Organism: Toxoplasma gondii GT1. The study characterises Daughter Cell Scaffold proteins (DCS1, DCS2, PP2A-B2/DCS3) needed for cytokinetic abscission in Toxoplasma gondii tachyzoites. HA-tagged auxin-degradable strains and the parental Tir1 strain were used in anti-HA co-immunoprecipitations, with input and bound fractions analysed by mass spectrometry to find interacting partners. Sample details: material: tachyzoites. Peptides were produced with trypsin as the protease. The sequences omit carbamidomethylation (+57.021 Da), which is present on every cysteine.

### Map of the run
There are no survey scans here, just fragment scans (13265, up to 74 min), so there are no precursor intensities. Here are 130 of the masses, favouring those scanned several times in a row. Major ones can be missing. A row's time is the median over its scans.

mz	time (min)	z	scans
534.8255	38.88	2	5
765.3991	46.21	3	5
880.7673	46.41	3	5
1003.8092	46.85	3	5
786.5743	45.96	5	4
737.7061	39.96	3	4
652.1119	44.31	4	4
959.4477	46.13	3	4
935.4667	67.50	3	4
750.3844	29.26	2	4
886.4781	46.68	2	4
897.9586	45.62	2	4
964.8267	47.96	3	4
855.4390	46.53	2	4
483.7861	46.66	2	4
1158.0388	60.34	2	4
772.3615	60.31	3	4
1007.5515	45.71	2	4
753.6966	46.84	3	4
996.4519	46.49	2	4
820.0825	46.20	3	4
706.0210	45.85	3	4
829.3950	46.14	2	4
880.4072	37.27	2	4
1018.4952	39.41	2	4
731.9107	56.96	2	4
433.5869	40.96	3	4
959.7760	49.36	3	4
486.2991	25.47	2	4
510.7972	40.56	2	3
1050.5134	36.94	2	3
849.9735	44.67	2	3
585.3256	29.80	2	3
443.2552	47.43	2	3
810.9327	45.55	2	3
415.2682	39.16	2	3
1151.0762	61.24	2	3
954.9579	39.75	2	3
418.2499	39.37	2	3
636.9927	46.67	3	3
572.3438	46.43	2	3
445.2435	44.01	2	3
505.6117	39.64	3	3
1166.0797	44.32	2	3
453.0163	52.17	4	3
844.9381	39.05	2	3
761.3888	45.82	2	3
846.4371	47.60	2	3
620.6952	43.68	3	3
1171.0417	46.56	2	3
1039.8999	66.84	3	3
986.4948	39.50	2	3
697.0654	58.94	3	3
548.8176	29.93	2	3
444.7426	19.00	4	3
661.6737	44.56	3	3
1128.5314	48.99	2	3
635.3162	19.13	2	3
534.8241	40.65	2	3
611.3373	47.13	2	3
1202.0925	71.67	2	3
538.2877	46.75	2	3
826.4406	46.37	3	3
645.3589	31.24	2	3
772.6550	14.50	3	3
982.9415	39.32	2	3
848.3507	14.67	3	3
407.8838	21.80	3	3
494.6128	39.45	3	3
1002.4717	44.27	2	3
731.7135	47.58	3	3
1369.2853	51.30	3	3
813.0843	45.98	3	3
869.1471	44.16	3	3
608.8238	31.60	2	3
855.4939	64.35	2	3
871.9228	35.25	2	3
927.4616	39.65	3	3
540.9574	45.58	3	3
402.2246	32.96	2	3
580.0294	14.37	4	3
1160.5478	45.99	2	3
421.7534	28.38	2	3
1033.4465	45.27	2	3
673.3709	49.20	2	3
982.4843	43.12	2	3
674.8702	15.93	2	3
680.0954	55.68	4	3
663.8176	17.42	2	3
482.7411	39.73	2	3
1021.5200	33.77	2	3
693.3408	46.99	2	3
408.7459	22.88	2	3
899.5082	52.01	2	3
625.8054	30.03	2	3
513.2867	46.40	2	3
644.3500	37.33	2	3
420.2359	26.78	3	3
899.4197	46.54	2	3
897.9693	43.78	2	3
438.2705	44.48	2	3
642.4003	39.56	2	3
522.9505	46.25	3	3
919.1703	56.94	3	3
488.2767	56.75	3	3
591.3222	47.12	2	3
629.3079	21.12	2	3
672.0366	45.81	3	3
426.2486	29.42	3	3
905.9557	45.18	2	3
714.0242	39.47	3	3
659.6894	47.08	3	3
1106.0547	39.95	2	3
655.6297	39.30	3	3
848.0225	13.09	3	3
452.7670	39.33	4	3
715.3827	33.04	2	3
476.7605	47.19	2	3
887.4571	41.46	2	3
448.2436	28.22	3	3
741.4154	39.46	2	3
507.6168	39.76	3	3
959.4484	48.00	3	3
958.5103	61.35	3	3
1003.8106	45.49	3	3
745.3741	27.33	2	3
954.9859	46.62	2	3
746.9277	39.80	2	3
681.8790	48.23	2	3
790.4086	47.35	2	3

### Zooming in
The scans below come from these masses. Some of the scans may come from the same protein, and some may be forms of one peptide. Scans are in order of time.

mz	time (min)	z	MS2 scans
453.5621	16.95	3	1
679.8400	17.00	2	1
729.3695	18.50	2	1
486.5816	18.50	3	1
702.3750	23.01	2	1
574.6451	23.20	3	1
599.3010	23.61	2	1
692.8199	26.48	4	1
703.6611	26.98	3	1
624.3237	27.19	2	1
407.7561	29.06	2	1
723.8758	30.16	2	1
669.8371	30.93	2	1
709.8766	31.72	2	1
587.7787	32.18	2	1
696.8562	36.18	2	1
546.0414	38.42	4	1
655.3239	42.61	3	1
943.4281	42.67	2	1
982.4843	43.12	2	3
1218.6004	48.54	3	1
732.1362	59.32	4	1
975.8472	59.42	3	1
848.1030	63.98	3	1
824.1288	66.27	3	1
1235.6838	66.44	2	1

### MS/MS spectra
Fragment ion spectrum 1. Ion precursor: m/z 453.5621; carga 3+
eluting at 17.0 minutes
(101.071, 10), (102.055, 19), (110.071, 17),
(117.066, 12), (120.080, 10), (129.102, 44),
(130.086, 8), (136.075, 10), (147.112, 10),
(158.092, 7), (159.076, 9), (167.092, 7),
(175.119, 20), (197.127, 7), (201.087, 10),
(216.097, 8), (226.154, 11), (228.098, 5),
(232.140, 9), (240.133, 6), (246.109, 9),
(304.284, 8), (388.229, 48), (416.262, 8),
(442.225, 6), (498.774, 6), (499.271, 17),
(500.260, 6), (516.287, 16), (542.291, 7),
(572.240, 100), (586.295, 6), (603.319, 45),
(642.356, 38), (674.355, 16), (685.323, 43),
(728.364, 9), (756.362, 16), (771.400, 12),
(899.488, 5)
Fragment ions: {"175.119": "y(1) +R", "232.140": "y(2) +G", "388.229": "y(4) +GV", "516.287": "y(5) +Q", "603.319": "y(6) +S", "674.355": "y(7) +A", "572.240": "b(6)", "685.323": "b(7) +L", "756.362": "b(8) +A", "158.092": "y(1)-17", "586.295": "y(6)-17", "728.364": "a(8)", "159.076": "int. AS", "216.097": "int. SQ", "101.071": "imm Q", "102.055": "imm E"}
Proposed peptides:
1. RGGEGDLASQGVGR (0.99)

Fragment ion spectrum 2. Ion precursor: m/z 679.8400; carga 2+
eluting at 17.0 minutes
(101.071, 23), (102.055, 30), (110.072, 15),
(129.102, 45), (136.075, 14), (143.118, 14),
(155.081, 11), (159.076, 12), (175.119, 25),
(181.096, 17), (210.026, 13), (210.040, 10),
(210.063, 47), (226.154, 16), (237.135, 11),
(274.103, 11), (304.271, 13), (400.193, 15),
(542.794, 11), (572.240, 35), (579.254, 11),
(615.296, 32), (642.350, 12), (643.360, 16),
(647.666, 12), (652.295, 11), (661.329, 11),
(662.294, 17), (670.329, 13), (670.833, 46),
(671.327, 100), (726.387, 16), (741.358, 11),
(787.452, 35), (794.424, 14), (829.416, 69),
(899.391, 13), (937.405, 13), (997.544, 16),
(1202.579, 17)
Fragment ions: {"175.119": "y(1) +R", "787.452": "y(8)", "1202.579": "y(13)", "400.193": "b(4)", "572.240": "b(6) +GD", "670.833": "p-18(2+)", "671.327": "p-17(2+)", "101.071": "imm Q", "102.055": "imm E"}
Proposed peptides:
1. RGGEGDLASQGVGR (0.90)

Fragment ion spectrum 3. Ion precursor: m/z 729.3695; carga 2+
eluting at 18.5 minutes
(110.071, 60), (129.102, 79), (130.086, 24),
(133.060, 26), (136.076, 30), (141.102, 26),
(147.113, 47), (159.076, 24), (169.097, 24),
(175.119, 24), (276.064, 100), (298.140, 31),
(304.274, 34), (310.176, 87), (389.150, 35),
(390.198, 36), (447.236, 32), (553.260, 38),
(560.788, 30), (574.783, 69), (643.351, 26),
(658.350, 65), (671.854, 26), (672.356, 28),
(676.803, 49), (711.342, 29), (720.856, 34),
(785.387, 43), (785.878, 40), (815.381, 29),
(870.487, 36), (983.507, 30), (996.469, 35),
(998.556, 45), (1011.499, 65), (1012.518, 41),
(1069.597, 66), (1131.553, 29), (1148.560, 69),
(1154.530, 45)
Fragment ions: {"147.113": "y(1) +K", "310.176": "y(2) +Y", "447.236": "y(3) +H", "643.351": "y(5) +PV", "870.487": "y(7) +AR", "998.556": "y(8) +Q", "1069.597": "y(9) +A", "671.854": "y(11)(2+) +CI", "276.064": "b(2) +DC", "389.150": "b(3) +I", "815.381": "b(7)", "1011.499": "b(9) +PV", "1148.560": "b(10) +H", "574.783": "b(10)(2+)", "129.102": "y(1)-18", "130.086": "y(1)-17", "1131.553": "b(10)-17", "983.507": "a(9)", "720.856": "p-17(2+)", "110.071": "imm H", "136.076": "imm Y", "672.356": "y(11)(2+) iso1"}
Proposed peptides:
1. DCIAQARPVHYK (0.99)

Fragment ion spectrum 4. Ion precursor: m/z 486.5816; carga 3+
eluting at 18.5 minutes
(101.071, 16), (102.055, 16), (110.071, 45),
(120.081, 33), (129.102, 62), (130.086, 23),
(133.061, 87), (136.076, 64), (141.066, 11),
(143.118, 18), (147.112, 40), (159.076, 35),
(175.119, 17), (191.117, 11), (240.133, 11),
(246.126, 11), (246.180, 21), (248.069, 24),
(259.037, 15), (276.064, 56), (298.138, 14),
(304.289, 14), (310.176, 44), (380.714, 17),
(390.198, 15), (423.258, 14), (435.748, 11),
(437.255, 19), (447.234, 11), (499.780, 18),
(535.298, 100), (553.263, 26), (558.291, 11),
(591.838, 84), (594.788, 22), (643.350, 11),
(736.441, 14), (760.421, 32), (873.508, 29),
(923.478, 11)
Same neutral mass as scan 3, in a different charge state and at about the same time. Shared peaks include that scan's b(2), y(1), y(2), y(3) and y(5).
Fragment ions: {"147.112": "y(1) +K", "310.176": "y(2) +Y", "447.234": "y(3) +H", "643.350": "y(5) +PV", "435.748": "y(7)(2+) +AR", "499.780": "y(8)(2+) +Q", "535.298": "y(9)(2+) +A", "591.838": "y(10)(2+) +I", "276.064": "b(2) +DC", "129.102": "y(1)-18", "130.086": "y(1)-17", "248.069": "a(2)", "101.071": "imm Q", "110.071": "imm H", "136.076": "imm Y"}
Proposed peptides:
1. DCIAQARPVHYK (0.99)

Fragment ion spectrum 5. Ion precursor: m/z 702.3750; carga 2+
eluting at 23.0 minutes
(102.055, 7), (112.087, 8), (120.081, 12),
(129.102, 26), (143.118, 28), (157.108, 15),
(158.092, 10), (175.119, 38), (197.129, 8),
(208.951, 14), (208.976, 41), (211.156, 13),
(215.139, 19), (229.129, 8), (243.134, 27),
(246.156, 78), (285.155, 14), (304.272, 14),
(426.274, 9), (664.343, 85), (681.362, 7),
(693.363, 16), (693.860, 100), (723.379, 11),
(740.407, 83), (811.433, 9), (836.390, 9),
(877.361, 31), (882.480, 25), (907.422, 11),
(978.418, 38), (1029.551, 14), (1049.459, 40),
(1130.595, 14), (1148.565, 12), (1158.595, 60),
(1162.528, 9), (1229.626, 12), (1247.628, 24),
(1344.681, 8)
Fragment ions: {"175.119": "y(1) +R", "246.156": "y(2) +A", "664.343": "y(6)", "836.390": "y(8) +GD", "907.422": "y(9) +A", "1148.565": "y(12) +VAA", "1247.628": "y(13) +V", "426.274": "b(4)", "740.407": "b(8)", "811.433": "b(9) +A", "882.480": "b(10) +A", "1029.551": "b(11) +F", "1158.595": "b(12) +E", "1229.626": "b(13) +A", "157.108": "y(1)-18", "158.092": "y(1)-17", "229.129": "y(2)-17", "723.379": "b(8)-17", "1130.595": "a(12)", "693.363": "p-18(2+)", "693.860": "p-17(2+)", "102.055": "imm E", "112.087": "imm R-17", "120.081": "imm F"}
Proposed peptides:
1. RVVAAAGDAAFEAR (0.99)

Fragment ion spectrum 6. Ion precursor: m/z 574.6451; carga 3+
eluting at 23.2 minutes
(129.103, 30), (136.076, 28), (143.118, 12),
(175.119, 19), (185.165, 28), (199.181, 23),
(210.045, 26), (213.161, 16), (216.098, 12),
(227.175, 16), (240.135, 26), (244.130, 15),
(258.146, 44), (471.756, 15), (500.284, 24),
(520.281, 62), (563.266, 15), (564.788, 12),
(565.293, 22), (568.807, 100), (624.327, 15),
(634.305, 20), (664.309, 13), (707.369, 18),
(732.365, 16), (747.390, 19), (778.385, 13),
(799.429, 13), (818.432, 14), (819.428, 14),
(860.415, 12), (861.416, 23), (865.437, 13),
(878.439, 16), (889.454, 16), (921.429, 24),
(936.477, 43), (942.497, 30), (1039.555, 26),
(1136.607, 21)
Fragment ions: {"942.497": "y(9)", "471.756": "y(9)(2+)", "1039.555": "y(10) +P", "520.281": "y(10)(2+)", "1136.607": "y(11) +P", "568.807": "y(11)(2+)", "258.146": "b(3) +SGL", "129.103": "y(1)-18", "624.327": "y(12)-17(2+)", "240.135": "b(3)-18"}
Proposed peptides:
1. SGLLSQPPPSERPAASK (0.90)

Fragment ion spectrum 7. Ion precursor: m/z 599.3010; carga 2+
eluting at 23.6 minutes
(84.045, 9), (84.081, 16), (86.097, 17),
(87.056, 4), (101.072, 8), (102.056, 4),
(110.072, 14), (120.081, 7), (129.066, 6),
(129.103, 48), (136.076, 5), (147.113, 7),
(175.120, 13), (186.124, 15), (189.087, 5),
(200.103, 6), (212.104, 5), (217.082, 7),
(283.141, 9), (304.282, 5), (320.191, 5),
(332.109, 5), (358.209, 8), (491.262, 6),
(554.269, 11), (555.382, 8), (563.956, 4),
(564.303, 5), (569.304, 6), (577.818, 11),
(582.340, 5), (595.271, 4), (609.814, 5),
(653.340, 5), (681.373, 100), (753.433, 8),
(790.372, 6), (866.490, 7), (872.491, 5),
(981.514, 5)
Fragment ions: {"175.120": "y(1) +R", "681.373": "y(5)", "866.490": "y(7) +GK", "981.514": "y(8) +D", "491.262": "y(8)(2+)", "217.082": "b(2) +TD", "332.109": "b(3) +D", "189.087": "a(2)", "84.081": "imm K-17", "120.081": "imm F", "136.076": "imm Y"}
Proposed peptides:
1. TDDGKPYVFR (0.90)

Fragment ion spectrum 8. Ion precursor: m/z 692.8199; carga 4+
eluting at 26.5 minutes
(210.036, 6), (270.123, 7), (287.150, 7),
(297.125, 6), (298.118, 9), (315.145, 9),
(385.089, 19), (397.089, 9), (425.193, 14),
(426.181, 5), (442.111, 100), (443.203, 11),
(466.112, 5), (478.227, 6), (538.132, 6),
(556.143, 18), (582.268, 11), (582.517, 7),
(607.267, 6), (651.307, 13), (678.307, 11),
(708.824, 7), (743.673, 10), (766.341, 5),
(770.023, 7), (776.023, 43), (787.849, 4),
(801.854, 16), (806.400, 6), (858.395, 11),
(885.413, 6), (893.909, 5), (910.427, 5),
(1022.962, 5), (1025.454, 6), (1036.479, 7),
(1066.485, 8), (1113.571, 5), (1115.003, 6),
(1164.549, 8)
Fragment ions: {"478.227": "y(4)", "607.267": "y(5) +E", "678.307": "y(6) +A", "806.400": "y(7) +K", "1036.479": "y(9) +TE", "1164.549": "y(11) +GA", "651.307": "y(12)(2+) +H", "708.824": "y(13)(2+) +D", "766.341": "y(14)(2+) +D", "801.854": "y(15)(2+) +A", "858.395": "y(16)(2+) +L", "893.909": "y(17)(2+) +A", "1022.962": "y(21)(2+)", "1066.485": "y(22)(2+) +S", "1115.003": "y(23)(2+) +P", "743.673": "y(23)(3+)", "776.023": "y(24)(3+) +P", "582.268": "y(24)(4+)", "315.145": "b(2) +QW", "443.203": "b(3) +Q", "298.118": "b(2)-17", "425.193": "b(3)-18", "426.181": "b(3)-17", "287.150": "a(2)", "582.517": "y(24)(4+) iso1"}
Proposed peptides:
1. QWQPPSGGGSALADDHGATEKAETSDR (0.99)

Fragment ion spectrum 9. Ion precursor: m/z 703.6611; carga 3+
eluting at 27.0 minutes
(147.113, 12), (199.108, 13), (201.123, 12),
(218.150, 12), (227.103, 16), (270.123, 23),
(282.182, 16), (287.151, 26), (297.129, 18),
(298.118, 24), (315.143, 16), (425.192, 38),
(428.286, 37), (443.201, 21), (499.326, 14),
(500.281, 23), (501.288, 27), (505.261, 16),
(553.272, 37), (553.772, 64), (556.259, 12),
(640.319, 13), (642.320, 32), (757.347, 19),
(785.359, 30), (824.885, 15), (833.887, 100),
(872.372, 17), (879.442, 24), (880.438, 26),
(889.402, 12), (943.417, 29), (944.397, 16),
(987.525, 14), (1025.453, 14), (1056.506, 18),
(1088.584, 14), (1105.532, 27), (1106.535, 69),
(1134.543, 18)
Relative to scan 8, this peptide measures about 659.29 Da lighter. Recurring here: that scan's b(2) and b(3). Shifted by that mass, divided by the ion's charge: scan 8's y(7) to 147.113 (y(1) here), y(11) to 505.261 (y(5) here), y(23)(2+) to 785.359 (y(17)(2+) here), y(24)(3+) to 556.259 (y(18)(3+) here).
Fragment ions: {"147.113": "y(1) +K", "505.261": "y(5)", "642.320": "y(6) +H", "757.347": "y(7) +D", "872.372": "y(8) +D", "943.417": "y(9) +A", "1056.506": "y(10) +L", "785.359": "y(17)(2+)", "833.887": "y(18)(2+) +P", "556.259": "y(18)(3+)", "315.143": "b(2) +QW", "443.201": "b(3) +Q", "824.885": "y(18)-18(2+)", "889.402": "y(19)-17(2+)", "298.118": "b(2)-17", "425.192": "b(3)-18", "287.151": "a(2)"}
Proposed peptides:
1. QWQPPSGGGSALADDHGATEK (0.99)

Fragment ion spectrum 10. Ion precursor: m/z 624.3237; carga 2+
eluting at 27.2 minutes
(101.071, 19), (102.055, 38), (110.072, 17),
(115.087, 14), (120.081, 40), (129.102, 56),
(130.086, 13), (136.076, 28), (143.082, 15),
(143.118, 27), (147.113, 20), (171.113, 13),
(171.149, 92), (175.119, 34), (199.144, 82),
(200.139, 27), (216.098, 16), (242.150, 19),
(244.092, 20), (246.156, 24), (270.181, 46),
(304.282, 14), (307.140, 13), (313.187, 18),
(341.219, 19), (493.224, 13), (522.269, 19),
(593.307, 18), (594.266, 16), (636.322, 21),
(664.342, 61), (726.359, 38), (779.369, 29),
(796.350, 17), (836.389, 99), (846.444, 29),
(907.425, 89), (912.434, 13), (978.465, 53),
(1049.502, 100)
Compared with scan 5, this peptide measures about 156.10 Da lighter. Shared peaks include scan 5's y(1), y(2), y(6), y(8) and y(9).
Fragment ions: {"175.119": "y(1) +R", "246.156": "y(2) +A", "522.269": "y(4) +FE", "593.307": "y(5) +A", "664.342": "y(6) +A", "779.369": "y(7) +D", "836.389": "y(8) +G", "907.425": "y(9) +A", "978.465": "y(10) +A", "1049.502": "y(11) +A", "199.144": "b(2) +VV", "270.181": "b(3) +A", "341.219": "b(4) +A", "171.149": "a(2)", "115.087": "int. AA-28", "143.082": "int. AA", "143.118": "int. VA-28", "171.113": "int. VA", "242.150": "int. VAA", "244.092": "int. AGD", "313.187": "int. VAAA", "102.055": "imm E", "120.081": "imm F"}
Proposed peptides:
1. VVAAAGDAAFEAR (0.99)

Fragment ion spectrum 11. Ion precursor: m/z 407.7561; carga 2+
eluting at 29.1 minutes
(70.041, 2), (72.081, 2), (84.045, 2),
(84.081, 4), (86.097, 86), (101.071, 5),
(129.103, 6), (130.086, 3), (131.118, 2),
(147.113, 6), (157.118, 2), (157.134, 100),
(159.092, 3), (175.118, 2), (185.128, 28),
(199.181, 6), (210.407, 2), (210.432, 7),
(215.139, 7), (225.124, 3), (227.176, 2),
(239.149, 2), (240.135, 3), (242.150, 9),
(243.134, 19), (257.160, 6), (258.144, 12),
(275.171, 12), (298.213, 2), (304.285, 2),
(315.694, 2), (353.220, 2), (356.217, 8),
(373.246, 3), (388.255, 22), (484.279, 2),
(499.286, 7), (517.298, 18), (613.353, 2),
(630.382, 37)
Fragment ions: {"147.113": "y(1) +K", "275.171": "y(2) +Q", "388.255": "y(3) +L", "517.298": "y(4) +E", "630.382": "y(5) +L", "315.694": "y(5)(2+)", "185.128": "b(2) +AL", "298.213": "b(3) +L", "129.103": "y(1)-18", "130.086": "y(1)-17", "257.160": "y(2)-18", "258.144": "y(2)-17", "499.286": "y(4)-18", "613.353": "y(5)-17", "157.134": "a(2)", "199.181": "int. LL-28", "215.139": "int. LE-28", "225.124": "int. LE-18", "227.176": "int. LL", "242.150": "int. LQ", "243.134": "int. LE", "356.217": "int. LLE", "484.279": "int. LELQ", "84.045": "imm E-18", "84.081": "imm K-17", "86.097": "imm L/I", "101.071": "imm Q"}
Proposed peptides:
1. ALLELQK (0.99)

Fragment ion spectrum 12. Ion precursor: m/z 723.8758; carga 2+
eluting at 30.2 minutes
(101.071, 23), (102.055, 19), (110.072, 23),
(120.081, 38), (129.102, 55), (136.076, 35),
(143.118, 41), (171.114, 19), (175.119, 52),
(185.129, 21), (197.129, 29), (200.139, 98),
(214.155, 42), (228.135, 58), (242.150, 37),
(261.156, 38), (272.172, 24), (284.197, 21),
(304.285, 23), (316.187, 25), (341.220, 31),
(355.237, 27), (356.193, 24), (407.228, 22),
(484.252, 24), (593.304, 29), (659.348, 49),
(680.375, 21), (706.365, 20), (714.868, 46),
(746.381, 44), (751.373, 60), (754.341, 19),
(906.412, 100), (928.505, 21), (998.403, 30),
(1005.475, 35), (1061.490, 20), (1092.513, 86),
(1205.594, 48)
Fragment ions: {"175.119": "y(1) +R", "659.348": "y(7)", "746.381": "y(8) +S", "906.412": "y(9) +C", "1005.475": "y(10) +V", "1092.513": "y(11) +S", "1205.594": "y(12) +L", "242.150": "b(2) +QL", "355.237": "b(3) +L", "101.071": "a(1)", "214.155": "a(2)", "714.868": "p-18(2+)"}
Proposed peptides:
1. QLLSVCSPATSGAR (0.99)

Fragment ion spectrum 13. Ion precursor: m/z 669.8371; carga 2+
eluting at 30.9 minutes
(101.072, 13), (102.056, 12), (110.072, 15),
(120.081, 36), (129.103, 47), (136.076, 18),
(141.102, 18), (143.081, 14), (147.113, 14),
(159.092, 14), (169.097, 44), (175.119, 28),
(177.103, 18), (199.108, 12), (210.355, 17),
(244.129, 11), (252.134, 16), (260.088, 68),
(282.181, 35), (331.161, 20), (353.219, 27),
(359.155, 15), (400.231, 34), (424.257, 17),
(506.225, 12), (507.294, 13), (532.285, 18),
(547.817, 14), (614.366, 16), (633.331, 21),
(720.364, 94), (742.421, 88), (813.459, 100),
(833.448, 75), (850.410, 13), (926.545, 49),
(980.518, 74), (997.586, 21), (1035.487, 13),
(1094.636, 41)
Fragment ions: {"175.119": "y(1) +R", "532.285": "y(5)", "633.331": "y(6) +T", "720.364": "y(7) +S", "833.448": "y(8) +L", "980.518": "y(9) +F", "260.088": "b(3) +SGD", "359.155": "b(4) +V", "506.225": "b(5) +F", "331.161": "a(4)", "101.072": "imm Q", "120.081": "imm F"}
Proposed peptides:
1. SGDVFLSTAQSAR (0.99)

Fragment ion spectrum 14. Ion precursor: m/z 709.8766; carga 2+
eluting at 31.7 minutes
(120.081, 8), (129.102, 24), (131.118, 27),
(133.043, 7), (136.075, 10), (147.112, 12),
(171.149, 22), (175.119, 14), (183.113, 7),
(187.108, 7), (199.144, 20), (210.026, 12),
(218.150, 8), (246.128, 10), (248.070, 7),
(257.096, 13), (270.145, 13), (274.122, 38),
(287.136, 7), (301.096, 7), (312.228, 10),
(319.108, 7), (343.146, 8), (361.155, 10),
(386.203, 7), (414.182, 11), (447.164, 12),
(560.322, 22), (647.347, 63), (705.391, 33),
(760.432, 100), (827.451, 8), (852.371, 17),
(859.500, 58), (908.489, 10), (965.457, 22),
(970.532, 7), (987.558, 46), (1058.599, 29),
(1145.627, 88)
Fragment ions: {"175.119": "y(1) +R", "647.347": "y(7)", "760.432": "y(8) +L", "859.500": "y(9) +V", "987.558": "y(10) +Q", "1058.599": "y(11) +A", "1145.627": "y(12) +S", "274.122": "b(2) +IC", "361.155": "b(3) +S", "970.532": "y(10)-17", "343.146": "b(3)-18", "414.182": "b(4)-18", "246.128": "a(2)", "248.070": "int. CS", "287.136": "int. SAQ", "301.096": "int. CSA-18", "319.108": "int. CSA", "386.203": "int. SAQV", "447.164": "int. CSAQ", "133.043": "imm C(cam)"}
Proposed peptides:
1. ICSAQVLSGTGGLR (0.99)

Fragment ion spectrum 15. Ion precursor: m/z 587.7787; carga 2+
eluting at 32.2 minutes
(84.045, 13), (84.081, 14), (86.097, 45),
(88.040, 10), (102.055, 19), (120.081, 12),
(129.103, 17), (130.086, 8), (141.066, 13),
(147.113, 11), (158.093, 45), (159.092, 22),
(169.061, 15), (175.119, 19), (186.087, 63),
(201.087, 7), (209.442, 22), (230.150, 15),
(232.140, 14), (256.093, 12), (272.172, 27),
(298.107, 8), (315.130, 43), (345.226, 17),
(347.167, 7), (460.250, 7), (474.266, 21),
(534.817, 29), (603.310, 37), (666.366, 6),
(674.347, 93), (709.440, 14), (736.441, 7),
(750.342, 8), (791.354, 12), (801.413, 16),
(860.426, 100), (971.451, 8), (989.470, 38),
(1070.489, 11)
Fragment ions: {"175.119": "y(1) +R", "232.140": "y(2) +G", "345.226": "y(3) +I", "474.266": "y(4) +E", "603.310": "y(5) +E", "674.347": "y(6) +A", "860.426": "y(7) +W", "989.470": "y(8) +E", "186.087": "b(2) +NA", "315.130": "b(3) +E", "971.451": "y(8)-18", "169.061": "b(2)-17", "298.107": "b(3)-17", "158.093": "a(2)", "201.087": "int. AE", "84.045": "imm E-18", "86.097": "imm L/I", "102.055": "imm E", "159.092": "imm W"}
Proposed peptides:
1. NAEWAEEIGR (0.99)

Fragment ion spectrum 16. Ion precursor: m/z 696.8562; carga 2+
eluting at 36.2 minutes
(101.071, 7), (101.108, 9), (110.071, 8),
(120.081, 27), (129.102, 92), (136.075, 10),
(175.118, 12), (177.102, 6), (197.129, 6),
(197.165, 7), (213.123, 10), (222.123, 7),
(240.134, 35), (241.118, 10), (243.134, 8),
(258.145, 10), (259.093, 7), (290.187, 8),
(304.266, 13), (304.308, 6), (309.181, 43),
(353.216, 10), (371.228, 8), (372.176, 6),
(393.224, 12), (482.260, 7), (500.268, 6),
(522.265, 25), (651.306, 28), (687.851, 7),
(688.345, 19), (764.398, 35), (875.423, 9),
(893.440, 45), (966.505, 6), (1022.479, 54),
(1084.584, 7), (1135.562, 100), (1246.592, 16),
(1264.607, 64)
Fragment ions: {"175.118": "y(1) +R", "393.224": "y(3) +AF", "522.265": "y(4) +E", "651.306": "y(5) +E", "764.398": "y(6) +L", "893.440": "y(7) +E", "1022.479": "y(8) +E", "1135.562": "y(9) +L", "1264.607": "y(10) +E", "258.145": "b(2) +KE", "371.228": "b(3) +L", "500.268": "b(4) +E", "875.423": "y(7)-18", "1246.592": "y(10)-18", "240.134": "b(2)-18", "241.118": "b(2)-17", "353.216": "b(3)-18", "482.260": "b(4)-18", "101.108": "a(1)", "687.851": "p-18(2+)", "688.345": "p-17(2+)", "243.134": "int. EL", "259.093": "int. EE", "372.176": "int. ELE", "120.081": "imm F"}
Proposed peptides:
1. KELEELEEAFR (0.99)

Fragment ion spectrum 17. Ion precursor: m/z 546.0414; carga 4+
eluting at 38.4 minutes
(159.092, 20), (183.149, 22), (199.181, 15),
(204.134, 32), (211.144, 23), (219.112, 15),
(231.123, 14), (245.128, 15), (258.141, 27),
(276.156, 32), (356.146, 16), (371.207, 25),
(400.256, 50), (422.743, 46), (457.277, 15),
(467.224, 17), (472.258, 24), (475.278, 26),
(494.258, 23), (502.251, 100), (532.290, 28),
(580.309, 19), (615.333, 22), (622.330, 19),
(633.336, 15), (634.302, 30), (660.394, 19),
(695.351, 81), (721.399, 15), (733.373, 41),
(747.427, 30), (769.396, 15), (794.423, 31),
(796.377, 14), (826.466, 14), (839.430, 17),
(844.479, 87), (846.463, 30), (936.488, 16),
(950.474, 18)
Fragment ions: {"276.156": "y(2) +EK", "502.251": "y(4) +PE", "615.333": "y(5) +I", "839.430": "y(7) +SH", "633.336": "y(11)(2+)", "622.330": "b(6)", "769.396": "b(7) +F", "494.258": "b(9)(2+) +FA", "258.141": "y(2)-18", "950.474": "y(8)-18", "475.278": "b(5)-18", "356.146": "int. PEE", "467.224": "int. LESH"}
Proposed peptides:
1. GAVKHEFFALLESHIPEEK (0.90)

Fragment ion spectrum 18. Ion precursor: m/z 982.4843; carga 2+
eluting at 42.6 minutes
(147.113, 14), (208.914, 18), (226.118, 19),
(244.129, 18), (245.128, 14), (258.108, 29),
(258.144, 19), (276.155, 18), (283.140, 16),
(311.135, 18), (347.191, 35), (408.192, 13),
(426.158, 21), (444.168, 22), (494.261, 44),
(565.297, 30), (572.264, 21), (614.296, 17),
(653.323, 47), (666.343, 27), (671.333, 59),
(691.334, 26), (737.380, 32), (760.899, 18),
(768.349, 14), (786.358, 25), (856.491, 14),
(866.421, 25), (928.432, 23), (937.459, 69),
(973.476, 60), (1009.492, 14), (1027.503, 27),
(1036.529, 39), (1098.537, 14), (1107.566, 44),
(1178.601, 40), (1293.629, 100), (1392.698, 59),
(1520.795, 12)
Fragment ions: {"147.113": "y(1) +K", "276.155": "y(2) +E", "347.191": "y(3) +A", "494.261": "y(4) +F", "565.297": "y(5) +A", "666.343": "y(6) +T", "737.380": "y(7) +A", "866.421": "y(8) +E", "937.459": "y(9) +A", "1036.529": "y(10) +V", "1107.566": "y(11) +A", "1178.601": "y(12) +A", "1293.629": "y(13) +D", "1392.698": "y(14) +V", "1520.795": "y(15) +K", "760.899": "y(15)(2+)", "258.108": "b(3) +EGA", "444.168": "b(5) +AD", "572.264": "b(6) +K", "671.333": "b(7) +V", "786.358": "b(8) +D", "928.432": "b(10) +AA", "1027.503": "b(11) +V", "1098.537": "b(12) +A", "614.296": "b(13)(2+) +E", "258.144": "y(2)-18", "311.135": "b(4)-18", "426.158": "b(5)-18", "653.323": "b(7)-18", "768.349": "b(8)-18", "1009.492": "b(11)-18", "691.334": "b(15)-18(2+)", "973.476": "p-18(2+)", "244.129": "int. DK"}
Proposed peptides:
1. EGAADKVDAAVAEATAFAEK (0.99)

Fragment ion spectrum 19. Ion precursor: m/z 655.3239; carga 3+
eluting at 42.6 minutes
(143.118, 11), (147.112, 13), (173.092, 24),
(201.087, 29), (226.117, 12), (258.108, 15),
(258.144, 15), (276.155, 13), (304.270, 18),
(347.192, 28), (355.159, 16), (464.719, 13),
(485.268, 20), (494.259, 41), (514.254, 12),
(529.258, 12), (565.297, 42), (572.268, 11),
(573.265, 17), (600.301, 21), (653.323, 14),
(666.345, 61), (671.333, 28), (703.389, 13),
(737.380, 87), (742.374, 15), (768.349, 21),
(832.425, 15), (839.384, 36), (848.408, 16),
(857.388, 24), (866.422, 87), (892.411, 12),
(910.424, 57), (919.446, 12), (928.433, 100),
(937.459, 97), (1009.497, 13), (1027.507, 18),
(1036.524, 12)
Same neutral mass as scan 18, in a different charge state and at about the same time. Recurring here: scan 18's y(3), y(4), y(5), y(6), y(7), y(8), y(9) and y(10).
Fragment ions: {"147.112": "y(1) +K", "276.155": "y(2) +E", "347.192": "y(3) +A", "494.259": "y(4) +F", "565.297": "y(5) +A", "666.345": "y(6) +T", "737.380": "y(7) +A", "866.422": "y(8) +E", "937.459": "y(9) +A", "1036.524": "y(10) +V", "258.108": "b(3) +EGA", "572.268": "b(6) +ADK", "671.333": "b(7) +V", "857.388": "b(9) +DA", "928.433": "b(10) +A", "464.719": "b(10)(2+)", "1027.507": "b(11) +V", "514.254": "b(11)(2+)", "258.144": "y(2)-18", "848.408": "y(8)-18", "919.446": "y(9)-18", "653.323": "b(7)-18", "768.349": "b(8)-18", "839.384": "b(9)-18", "910.424": "b(10)-18", "1009.497": "b(11)-18", "173.092": "int. AT", "201.087": "int. AE"}
Proposed peptides:
1. EGAADKVDAAVAEATAFAEK (0.99)

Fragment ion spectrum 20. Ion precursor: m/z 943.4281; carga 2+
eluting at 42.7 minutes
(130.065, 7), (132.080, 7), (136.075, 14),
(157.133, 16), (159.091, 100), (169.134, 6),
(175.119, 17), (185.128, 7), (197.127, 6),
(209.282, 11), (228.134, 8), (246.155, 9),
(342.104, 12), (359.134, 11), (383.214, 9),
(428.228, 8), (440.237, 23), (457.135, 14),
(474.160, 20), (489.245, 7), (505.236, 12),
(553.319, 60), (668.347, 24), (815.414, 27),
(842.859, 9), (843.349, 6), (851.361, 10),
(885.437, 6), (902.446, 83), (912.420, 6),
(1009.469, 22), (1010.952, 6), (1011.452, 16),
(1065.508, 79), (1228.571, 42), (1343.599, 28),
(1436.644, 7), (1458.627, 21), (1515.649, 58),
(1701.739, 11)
Fragment ions: {"175.119": "y(1) +R", "246.155": "y(2) +A", "383.214": "y(3) +H", "440.237": "y(4) +G", "553.319": "y(5) +L", "668.347": "y(6) +D", "815.414": "y(7) +F", "902.446": "y(8) +S", "1065.508": "y(9) +Y", "1228.571": "y(10) +Y", "1343.599": "y(11) +D", "1458.627": "y(12) +D", "1515.649": "y(13) +G", "1701.739": "y(14) +W", "851.361": "y(14)(2+)", "185.128": "b(2) +AL", "428.228": "b(4) +WG", "842.859": "y(14)-17(2+)", "157.133": "a(2)", "359.134": "int. WGD", "474.160": "int. WGDD", "136.075": "imm Y", "159.091": "imm W"}
Proposed peptides:
1. ALWGDDYYSFDLGHAR (0.99)

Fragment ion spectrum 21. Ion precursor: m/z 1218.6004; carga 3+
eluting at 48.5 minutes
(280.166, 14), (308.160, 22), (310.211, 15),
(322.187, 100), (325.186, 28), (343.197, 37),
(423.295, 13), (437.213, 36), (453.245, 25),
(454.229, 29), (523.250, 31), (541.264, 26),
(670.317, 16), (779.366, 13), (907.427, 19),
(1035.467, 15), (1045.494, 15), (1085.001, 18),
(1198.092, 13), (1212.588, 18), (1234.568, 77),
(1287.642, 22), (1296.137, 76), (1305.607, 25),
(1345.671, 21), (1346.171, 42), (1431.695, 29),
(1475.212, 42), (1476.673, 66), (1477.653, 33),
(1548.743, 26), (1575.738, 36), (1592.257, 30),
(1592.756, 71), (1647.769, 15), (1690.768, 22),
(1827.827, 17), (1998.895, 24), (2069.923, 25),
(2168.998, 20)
Fragment ions: {"322.187": "y(2) +FR", "437.213": "y(3) +D", "779.366": "y(6) +NLD", "907.427": "y(7) +Q", "1234.568": "y(10) +PTE", "1305.607": "y(11) +A", "1476.673": "y(13) +GN", "1575.738": "y(14) +V", "1690.768": "y(15) +D", "1827.827": "y(16) +H", "1998.895": "y(18) +GN", "2069.923": "y(19) +A", "1035.467": "y(19)(2+)", "2168.998": "y(20) +V", "1085.001": "y(20)(2+)", "1198.092": "y(22)(2+) +LI", "1296.137": "y(24)(2+) +PV", "1345.671": "y(25)(2+) +V", "1431.695": "y(27)(2+) +GD", "1475.212": "y(28)(2+) +S", "1548.743": "y(29)(2+) +F", "1592.257": "y(30)(2+) +S", "343.197": "b(3) +QTL", "1287.642": "y(24)-17(2+)", "1647.769": "y(31)-17(2+)", "325.186": "b(3)-18", "453.245": "b(4)-18", "454.229": "b(4)-17", "541.264": "b(5)-17", "1045.494": "b(10)-18", "1212.588": "p-18(3+)", "310.211": "int. PVL", "423.295": "int. PVLI", "1346.171": "y(25)(2+) iso1", "1592.756": "y(30)(2+) iso1"}
Proposed peptides:
1. QTLQSFSGDVPVLIVAGNHDVGNAPTEQNLDDFR (0.99)

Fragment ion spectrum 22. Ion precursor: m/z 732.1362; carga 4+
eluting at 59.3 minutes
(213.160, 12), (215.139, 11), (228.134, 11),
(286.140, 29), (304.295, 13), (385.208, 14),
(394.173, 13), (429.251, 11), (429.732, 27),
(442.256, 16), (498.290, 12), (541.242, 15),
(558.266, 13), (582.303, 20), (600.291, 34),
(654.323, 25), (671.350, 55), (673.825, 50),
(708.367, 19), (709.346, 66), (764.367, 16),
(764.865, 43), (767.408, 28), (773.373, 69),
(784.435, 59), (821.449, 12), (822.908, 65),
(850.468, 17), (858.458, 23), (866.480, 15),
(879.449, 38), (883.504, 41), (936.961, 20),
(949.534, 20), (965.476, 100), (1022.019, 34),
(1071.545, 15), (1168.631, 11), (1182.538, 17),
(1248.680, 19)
Fragment ions: {"858.458": "y(7)", "429.732": "y(7)(2+)", "600.291": "y(10)(2+) +PED", "673.825": "y(11)(2+) +F", "709.346": "y(12)(2+) +A", "773.373": "y(13)(2+) +Q", "822.908": "y(14)(2+) +V", "879.449": "y(15)(2+) +L", "936.961": "y(16)(2+) +D", "965.476": "y(17)(2+) +G", "1022.019": "y(18)(2+) +L", "1071.545": "y(19)(2+) +V", "558.266": "b(5)", "671.350": "b(6) +I", "784.435": "b(7) +I", "883.504": "b(8) +V", "1168.631": "b(11) +LGD", "1182.538": "y(10)-17", "764.367": "y(13)-18(2+)", "764.865": "y(13)-17(2+)", "394.173": "b(4)-17", "541.242": "b(5)-17", "654.323": "b(6)-17", "767.408": "b(7)-17", "866.480": "b(8)-17", "213.160": "int. IV", "228.134": "int. VQ", "286.140": "int. LGD", "385.208": "int. VLGD", "429.251": "int. PAFI"}
Proposed peptides:
1. QNPAFIIVLGDLVQAFPEDEGNRLNR (0.99)

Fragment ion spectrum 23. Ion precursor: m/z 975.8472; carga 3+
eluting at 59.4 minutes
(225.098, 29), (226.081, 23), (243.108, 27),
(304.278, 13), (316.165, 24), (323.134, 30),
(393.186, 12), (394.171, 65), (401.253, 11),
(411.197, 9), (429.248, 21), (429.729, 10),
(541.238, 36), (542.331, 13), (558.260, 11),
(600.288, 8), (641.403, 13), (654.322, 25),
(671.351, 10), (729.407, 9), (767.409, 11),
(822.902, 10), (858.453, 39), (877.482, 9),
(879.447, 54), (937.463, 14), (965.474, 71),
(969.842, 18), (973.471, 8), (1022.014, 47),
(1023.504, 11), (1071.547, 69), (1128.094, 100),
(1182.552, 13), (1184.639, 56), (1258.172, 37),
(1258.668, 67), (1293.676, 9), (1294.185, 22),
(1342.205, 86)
The same neutral mass as scan 22, in a different charge state and at about the same time. The peaks in common include scan 22's y(7), y(7)(2+), y(10)(2+), y(14)(2+), y(15)(2+), y(17)(2+), y(18)(2+) and y(19)(2+).
Fragment ions: {"729.407": "y(6)", "858.453": "y(7) +E", "429.729": "y(7)(2+)", "973.471": "y(8) +D", "600.288": "y(10)(2+) +PE", "822.902": "y(14)(2+)", "879.447": "y(15)(2+) +L", "965.474": "y(17)(2+) +GD", "1022.014": "y(18)(2+) +L", "1071.547": "y(19)(2+) +V", "1128.094": "y(20)(2+) +I", "1184.639": "y(21)(2+) +I", "1258.172": "y(22)(2+) +F", "1293.676": "y(23)(2+) +A", "1342.205": "y(24)(2+) +P", "243.108": "b(2) +QN", "411.197": "b(4) +PA", "558.260": "b(5) +F", "671.351": "b(6) +I", "1182.552": "y(10)-17", "225.098": "b(2)-18", "226.081": "b(2)-17", "323.134": "b(3)-17", "393.186": "b(4)-18", "394.171": "b(4)-17", "541.238": "b(5)-17", "654.322": "b(6)-17", "767.409": "b(7)-17", "969.842": "p-18(3+)", "316.165": "int. PAF", "429.248": "int. PAFI", "542.331": "int. PAFII", "641.403": "int. PAFIIV", "1258.668": "y(22)(2+) iso1", "1294.185": "y(23)(2+) iso1"}
Proposed peptides:
1. QNPAFIIVLGDLVQAFPEDEGNRLNR (0.99)

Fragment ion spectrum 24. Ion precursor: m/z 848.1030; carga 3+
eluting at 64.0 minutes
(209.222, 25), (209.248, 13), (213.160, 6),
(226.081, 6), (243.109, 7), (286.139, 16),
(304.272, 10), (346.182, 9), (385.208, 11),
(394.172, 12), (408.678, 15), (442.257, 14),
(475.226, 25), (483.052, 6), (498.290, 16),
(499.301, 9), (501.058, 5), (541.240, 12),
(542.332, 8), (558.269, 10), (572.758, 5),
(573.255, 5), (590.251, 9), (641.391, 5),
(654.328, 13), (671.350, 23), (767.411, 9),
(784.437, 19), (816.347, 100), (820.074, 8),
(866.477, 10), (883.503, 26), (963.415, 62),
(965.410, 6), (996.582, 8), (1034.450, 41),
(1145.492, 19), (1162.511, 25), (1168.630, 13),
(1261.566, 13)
Compared with scan 22, the neutral mass is about 383.23 Da lighter. Shared peaks include scan 22's b(5), b(6), b(7), b(8) and b(11). Moved by the same mass, divided by the ion's charge: scan 22's y(7) to 475.226 (y(4) here), y(10)(2+) to 408.678 (y(7)(2+) here).
Fragment ions: {"346.182": "y(3) +GNR", "475.226": "y(4) +E", "590.251": "y(5) +D", "816.347": "y(7) +PE", "408.678": "y(7)(2+)", "963.415": "y(8) +F", "1034.450": "y(9) +A", "1162.511": "y(10) +Q", "1261.566": "y(11) +V", "243.109": "b(2) +QN", "558.269": "b(5) +PAF", "671.350": "b(6) +I", "784.437": "b(7) +I", "883.503": "b(8) +V", "996.582": "b(9) +L", "1168.630": "b(11) +GD", "1145.492": "y(10)-17", "572.758": "y(10)-18(2+)", "226.081": "b(2)-17", "394.172": "b(4)-17", "541.240": "b(5)-17", "654.328": "b(6)-17", "767.411": "b(7)-17", "866.477": "b(8)-17", "213.160": "int. IV", "286.139": "int. LGD", "385.208": "int. VLGD", "542.332": "int. PAFII", "573.255": "y(10)-18(2+) iso1"}
Proposed peptides:
1. QNPAFIIVLGDLVQAFPEDEGNR (0.99)

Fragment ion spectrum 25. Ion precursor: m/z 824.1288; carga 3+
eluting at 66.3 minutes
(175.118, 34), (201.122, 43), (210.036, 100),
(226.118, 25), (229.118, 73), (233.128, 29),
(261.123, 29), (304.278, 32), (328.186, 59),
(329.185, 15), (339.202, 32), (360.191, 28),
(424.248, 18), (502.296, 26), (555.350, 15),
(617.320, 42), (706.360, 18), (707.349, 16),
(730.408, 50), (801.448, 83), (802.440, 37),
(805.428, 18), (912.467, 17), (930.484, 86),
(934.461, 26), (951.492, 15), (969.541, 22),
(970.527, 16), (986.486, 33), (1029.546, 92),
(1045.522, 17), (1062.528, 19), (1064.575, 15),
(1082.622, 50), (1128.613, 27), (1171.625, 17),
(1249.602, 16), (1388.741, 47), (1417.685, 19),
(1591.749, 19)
Fragment ions: {"175.118": "y(1) +R", "502.296": "y(4) +EVV", "617.320": "y(5) +D", "730.408": "y(6) +I", "801.448": "y(7) +A", "930.484": "y(8) +E", "1029.546": "y(9) +V", "1128.613": "y(10) +V", "1388.741": "y(12) +PY", "201.122": "b(2) +IS", "555.350": "b(6)", "969.541": "b(10)", "1082.622": "b(11) +L", "912.467": "y(8)-18", "424.248": "b(5)-18", "229.118": "int. VE", "233.128": "int. PY-28", "261.123": "int. PY", "328.186": "int. VVE", "360.191": "int. PYV"}
Proposed peptides:
1. ISLAGLTQANLPYVVEAIDEVVR (0.99)

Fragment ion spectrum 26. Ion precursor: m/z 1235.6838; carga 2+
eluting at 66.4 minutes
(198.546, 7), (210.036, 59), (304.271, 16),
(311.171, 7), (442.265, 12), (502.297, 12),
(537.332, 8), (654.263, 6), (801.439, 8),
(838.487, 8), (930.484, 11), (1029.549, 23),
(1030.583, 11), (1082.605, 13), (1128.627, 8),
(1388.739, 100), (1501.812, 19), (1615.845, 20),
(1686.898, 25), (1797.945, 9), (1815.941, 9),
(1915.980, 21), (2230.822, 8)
Same neutral mass as scan 25, in a different charge state and at about the same time. Recurring here: that scan's b(11), y(4), y(7), y(8), y(9), y(10) and y(12).
Fragment ions: {"502.297": "y(4)", "801.439": "y(7) +AID", "930.484": "y(8) +E", "1029.549": "y(9) +V", "1128.627": "y(10) +V", "1388.739": "y(12) +PY", "1501.812": "y(13) +L", "1615.845": "y(14) +N", "1686.898": "y(15) +A", "1915.980": "y(17) +TQ", "442.265": "b(5)", "1082.605": "b(11)", "1797.945": "y(16)-17", "537.332": "b(6)-18"}
Proposed peptides:
1. ISLAGLTQANLPYVVEAIDEVVR (0.99)

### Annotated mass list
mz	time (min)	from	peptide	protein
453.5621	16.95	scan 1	RGGEGDLASQGVGR	Putative omega secalin (S7WBR2)
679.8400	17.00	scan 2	RGGEGDLASQGVGR	Putative omega secalin (S7WBR2)
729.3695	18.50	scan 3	DCIAQARPVHYK	Alanine--tRNA ligase (S7WHV1)
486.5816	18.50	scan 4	DCIAQARPVHYK	Alanine--tRNA ligase (S7WHV1)
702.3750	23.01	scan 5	RVVAAAGDAAFEAR	Alanine--tRNA ligase (S7WHV1)
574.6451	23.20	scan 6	SGLLSQPPPSERPAASK	Putative omega secalin (S7WBR2)
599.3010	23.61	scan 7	TDDGKPYVFR	Aspartate aminotransferase (S7V115)
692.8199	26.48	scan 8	QWQPPSGGGSALADDHGATEKAETSDR	Ser/Thr phosphatase family protein (S7UL09)
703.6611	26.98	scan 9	QWQPPSGGGSALADDHGATEK	Ser/Thr phosphatase family protein (S7UL09)
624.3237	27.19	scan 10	VVAAAGDAAFEAR	Alanine--tRNA ligase (S7WHV1)
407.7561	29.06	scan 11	ALLELQK	Alanine--tRNA ligase (S7WHV1)
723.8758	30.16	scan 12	QLLSVCSPATSGAR	Histone lysine demethylase JMJD6a (S7WE60)
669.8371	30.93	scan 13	SGDVFLSTAQSAR	Histone lysine demethylase JMJD6a (S7WE60)
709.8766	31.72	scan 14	ICSAQVLSGTGGLR	Aspartate aminotransferase (S7V115)
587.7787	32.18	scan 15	NAEWAEEIGR	Ser/Thr phosphatase family protein (S7UL09)
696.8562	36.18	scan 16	KELEELEEAFR	Alanine--tRNA ligase (S7WHV1)
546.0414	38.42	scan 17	GAVKHEFFALLESHIPEEK	Ser/Thr phosphatase family protein (S7UL09)
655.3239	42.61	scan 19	EGAADKVDAAVAEATAFAEK	Alanine--tRNA ligase (S7WHV1)
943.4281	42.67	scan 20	ALWGDDYYSFDLGHAR	Ser/Thr phosphatase family protein (S7UL09)
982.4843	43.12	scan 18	EGAADKVDAAVAEATAFAEK	Alanine--tRNA ligase (S7WHV1)
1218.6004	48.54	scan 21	QTLQSFSGDVPVLIVAGNHDVGNAPTEQNLDDFR	Ser/Thr phosphatase family protein (S7UL09)
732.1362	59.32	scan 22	QNPAFIIVLGDLVQAFPEDEGNRLNR	Ser/Thr phosphatase family protein (S7UL09)
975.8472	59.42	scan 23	QNPAFIIVLGDLVQAFPEDEGNRLNR	Ser/Thr phosphatase family protein (S7UL09)
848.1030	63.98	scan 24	QNPAFIIVLGDLVQAFPEDEGNR	Ser/Thr phosphatase family protein (S7UL09)
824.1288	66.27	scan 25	ISLAGLTQANLPYVVEAIDEVVR	Aspartate aminotransferase (S7V115)
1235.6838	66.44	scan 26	ISLAGLTQANLPYVVEAIDEVVR	Aspartate aminotransferase (S7V115)

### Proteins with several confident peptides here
- Scans 1, 2 and 6: 2 peptides of Putative omega secalin (TGGT1_231960, S7WBR2). These scans cover residues 384-400 and 406-419 of its 1111 residues.
- Scans 3, 4, 5, 10, 11, 16, 18 and 19: 6 peptides of Alanine--tRNA ligase (TGGT1_219540, S7WHV1). These scans cover residues 974-985, 1069-1093, 1140-1146 and 1257-1276 of its 1280 residues.
- Scans 7, 14, 25 and 26: 3 peptides of Aspartate aminotransferase (TGGT1_248600, S7V115). These scans cover residues 229-238, 287-300 and 570-592 of its 597 residues.
- Scans 8, 9, 15, 17, 20, 21, 22, 23 and 24: 8 peptides of Ser/Thr phosphatase family protein (TGGT1_222840, S7UL09). These scans cover residues 118-144, 162-171, 182-207, 216-265 and 409-427 of its 433 residues.
- Scans 12 and 13: 2 peptides of Histone lysine demethylase JMJD6a (TGGT1_261260B, S7WE60). These scans cover residues 81-94 and 104-116 of its 245 residues.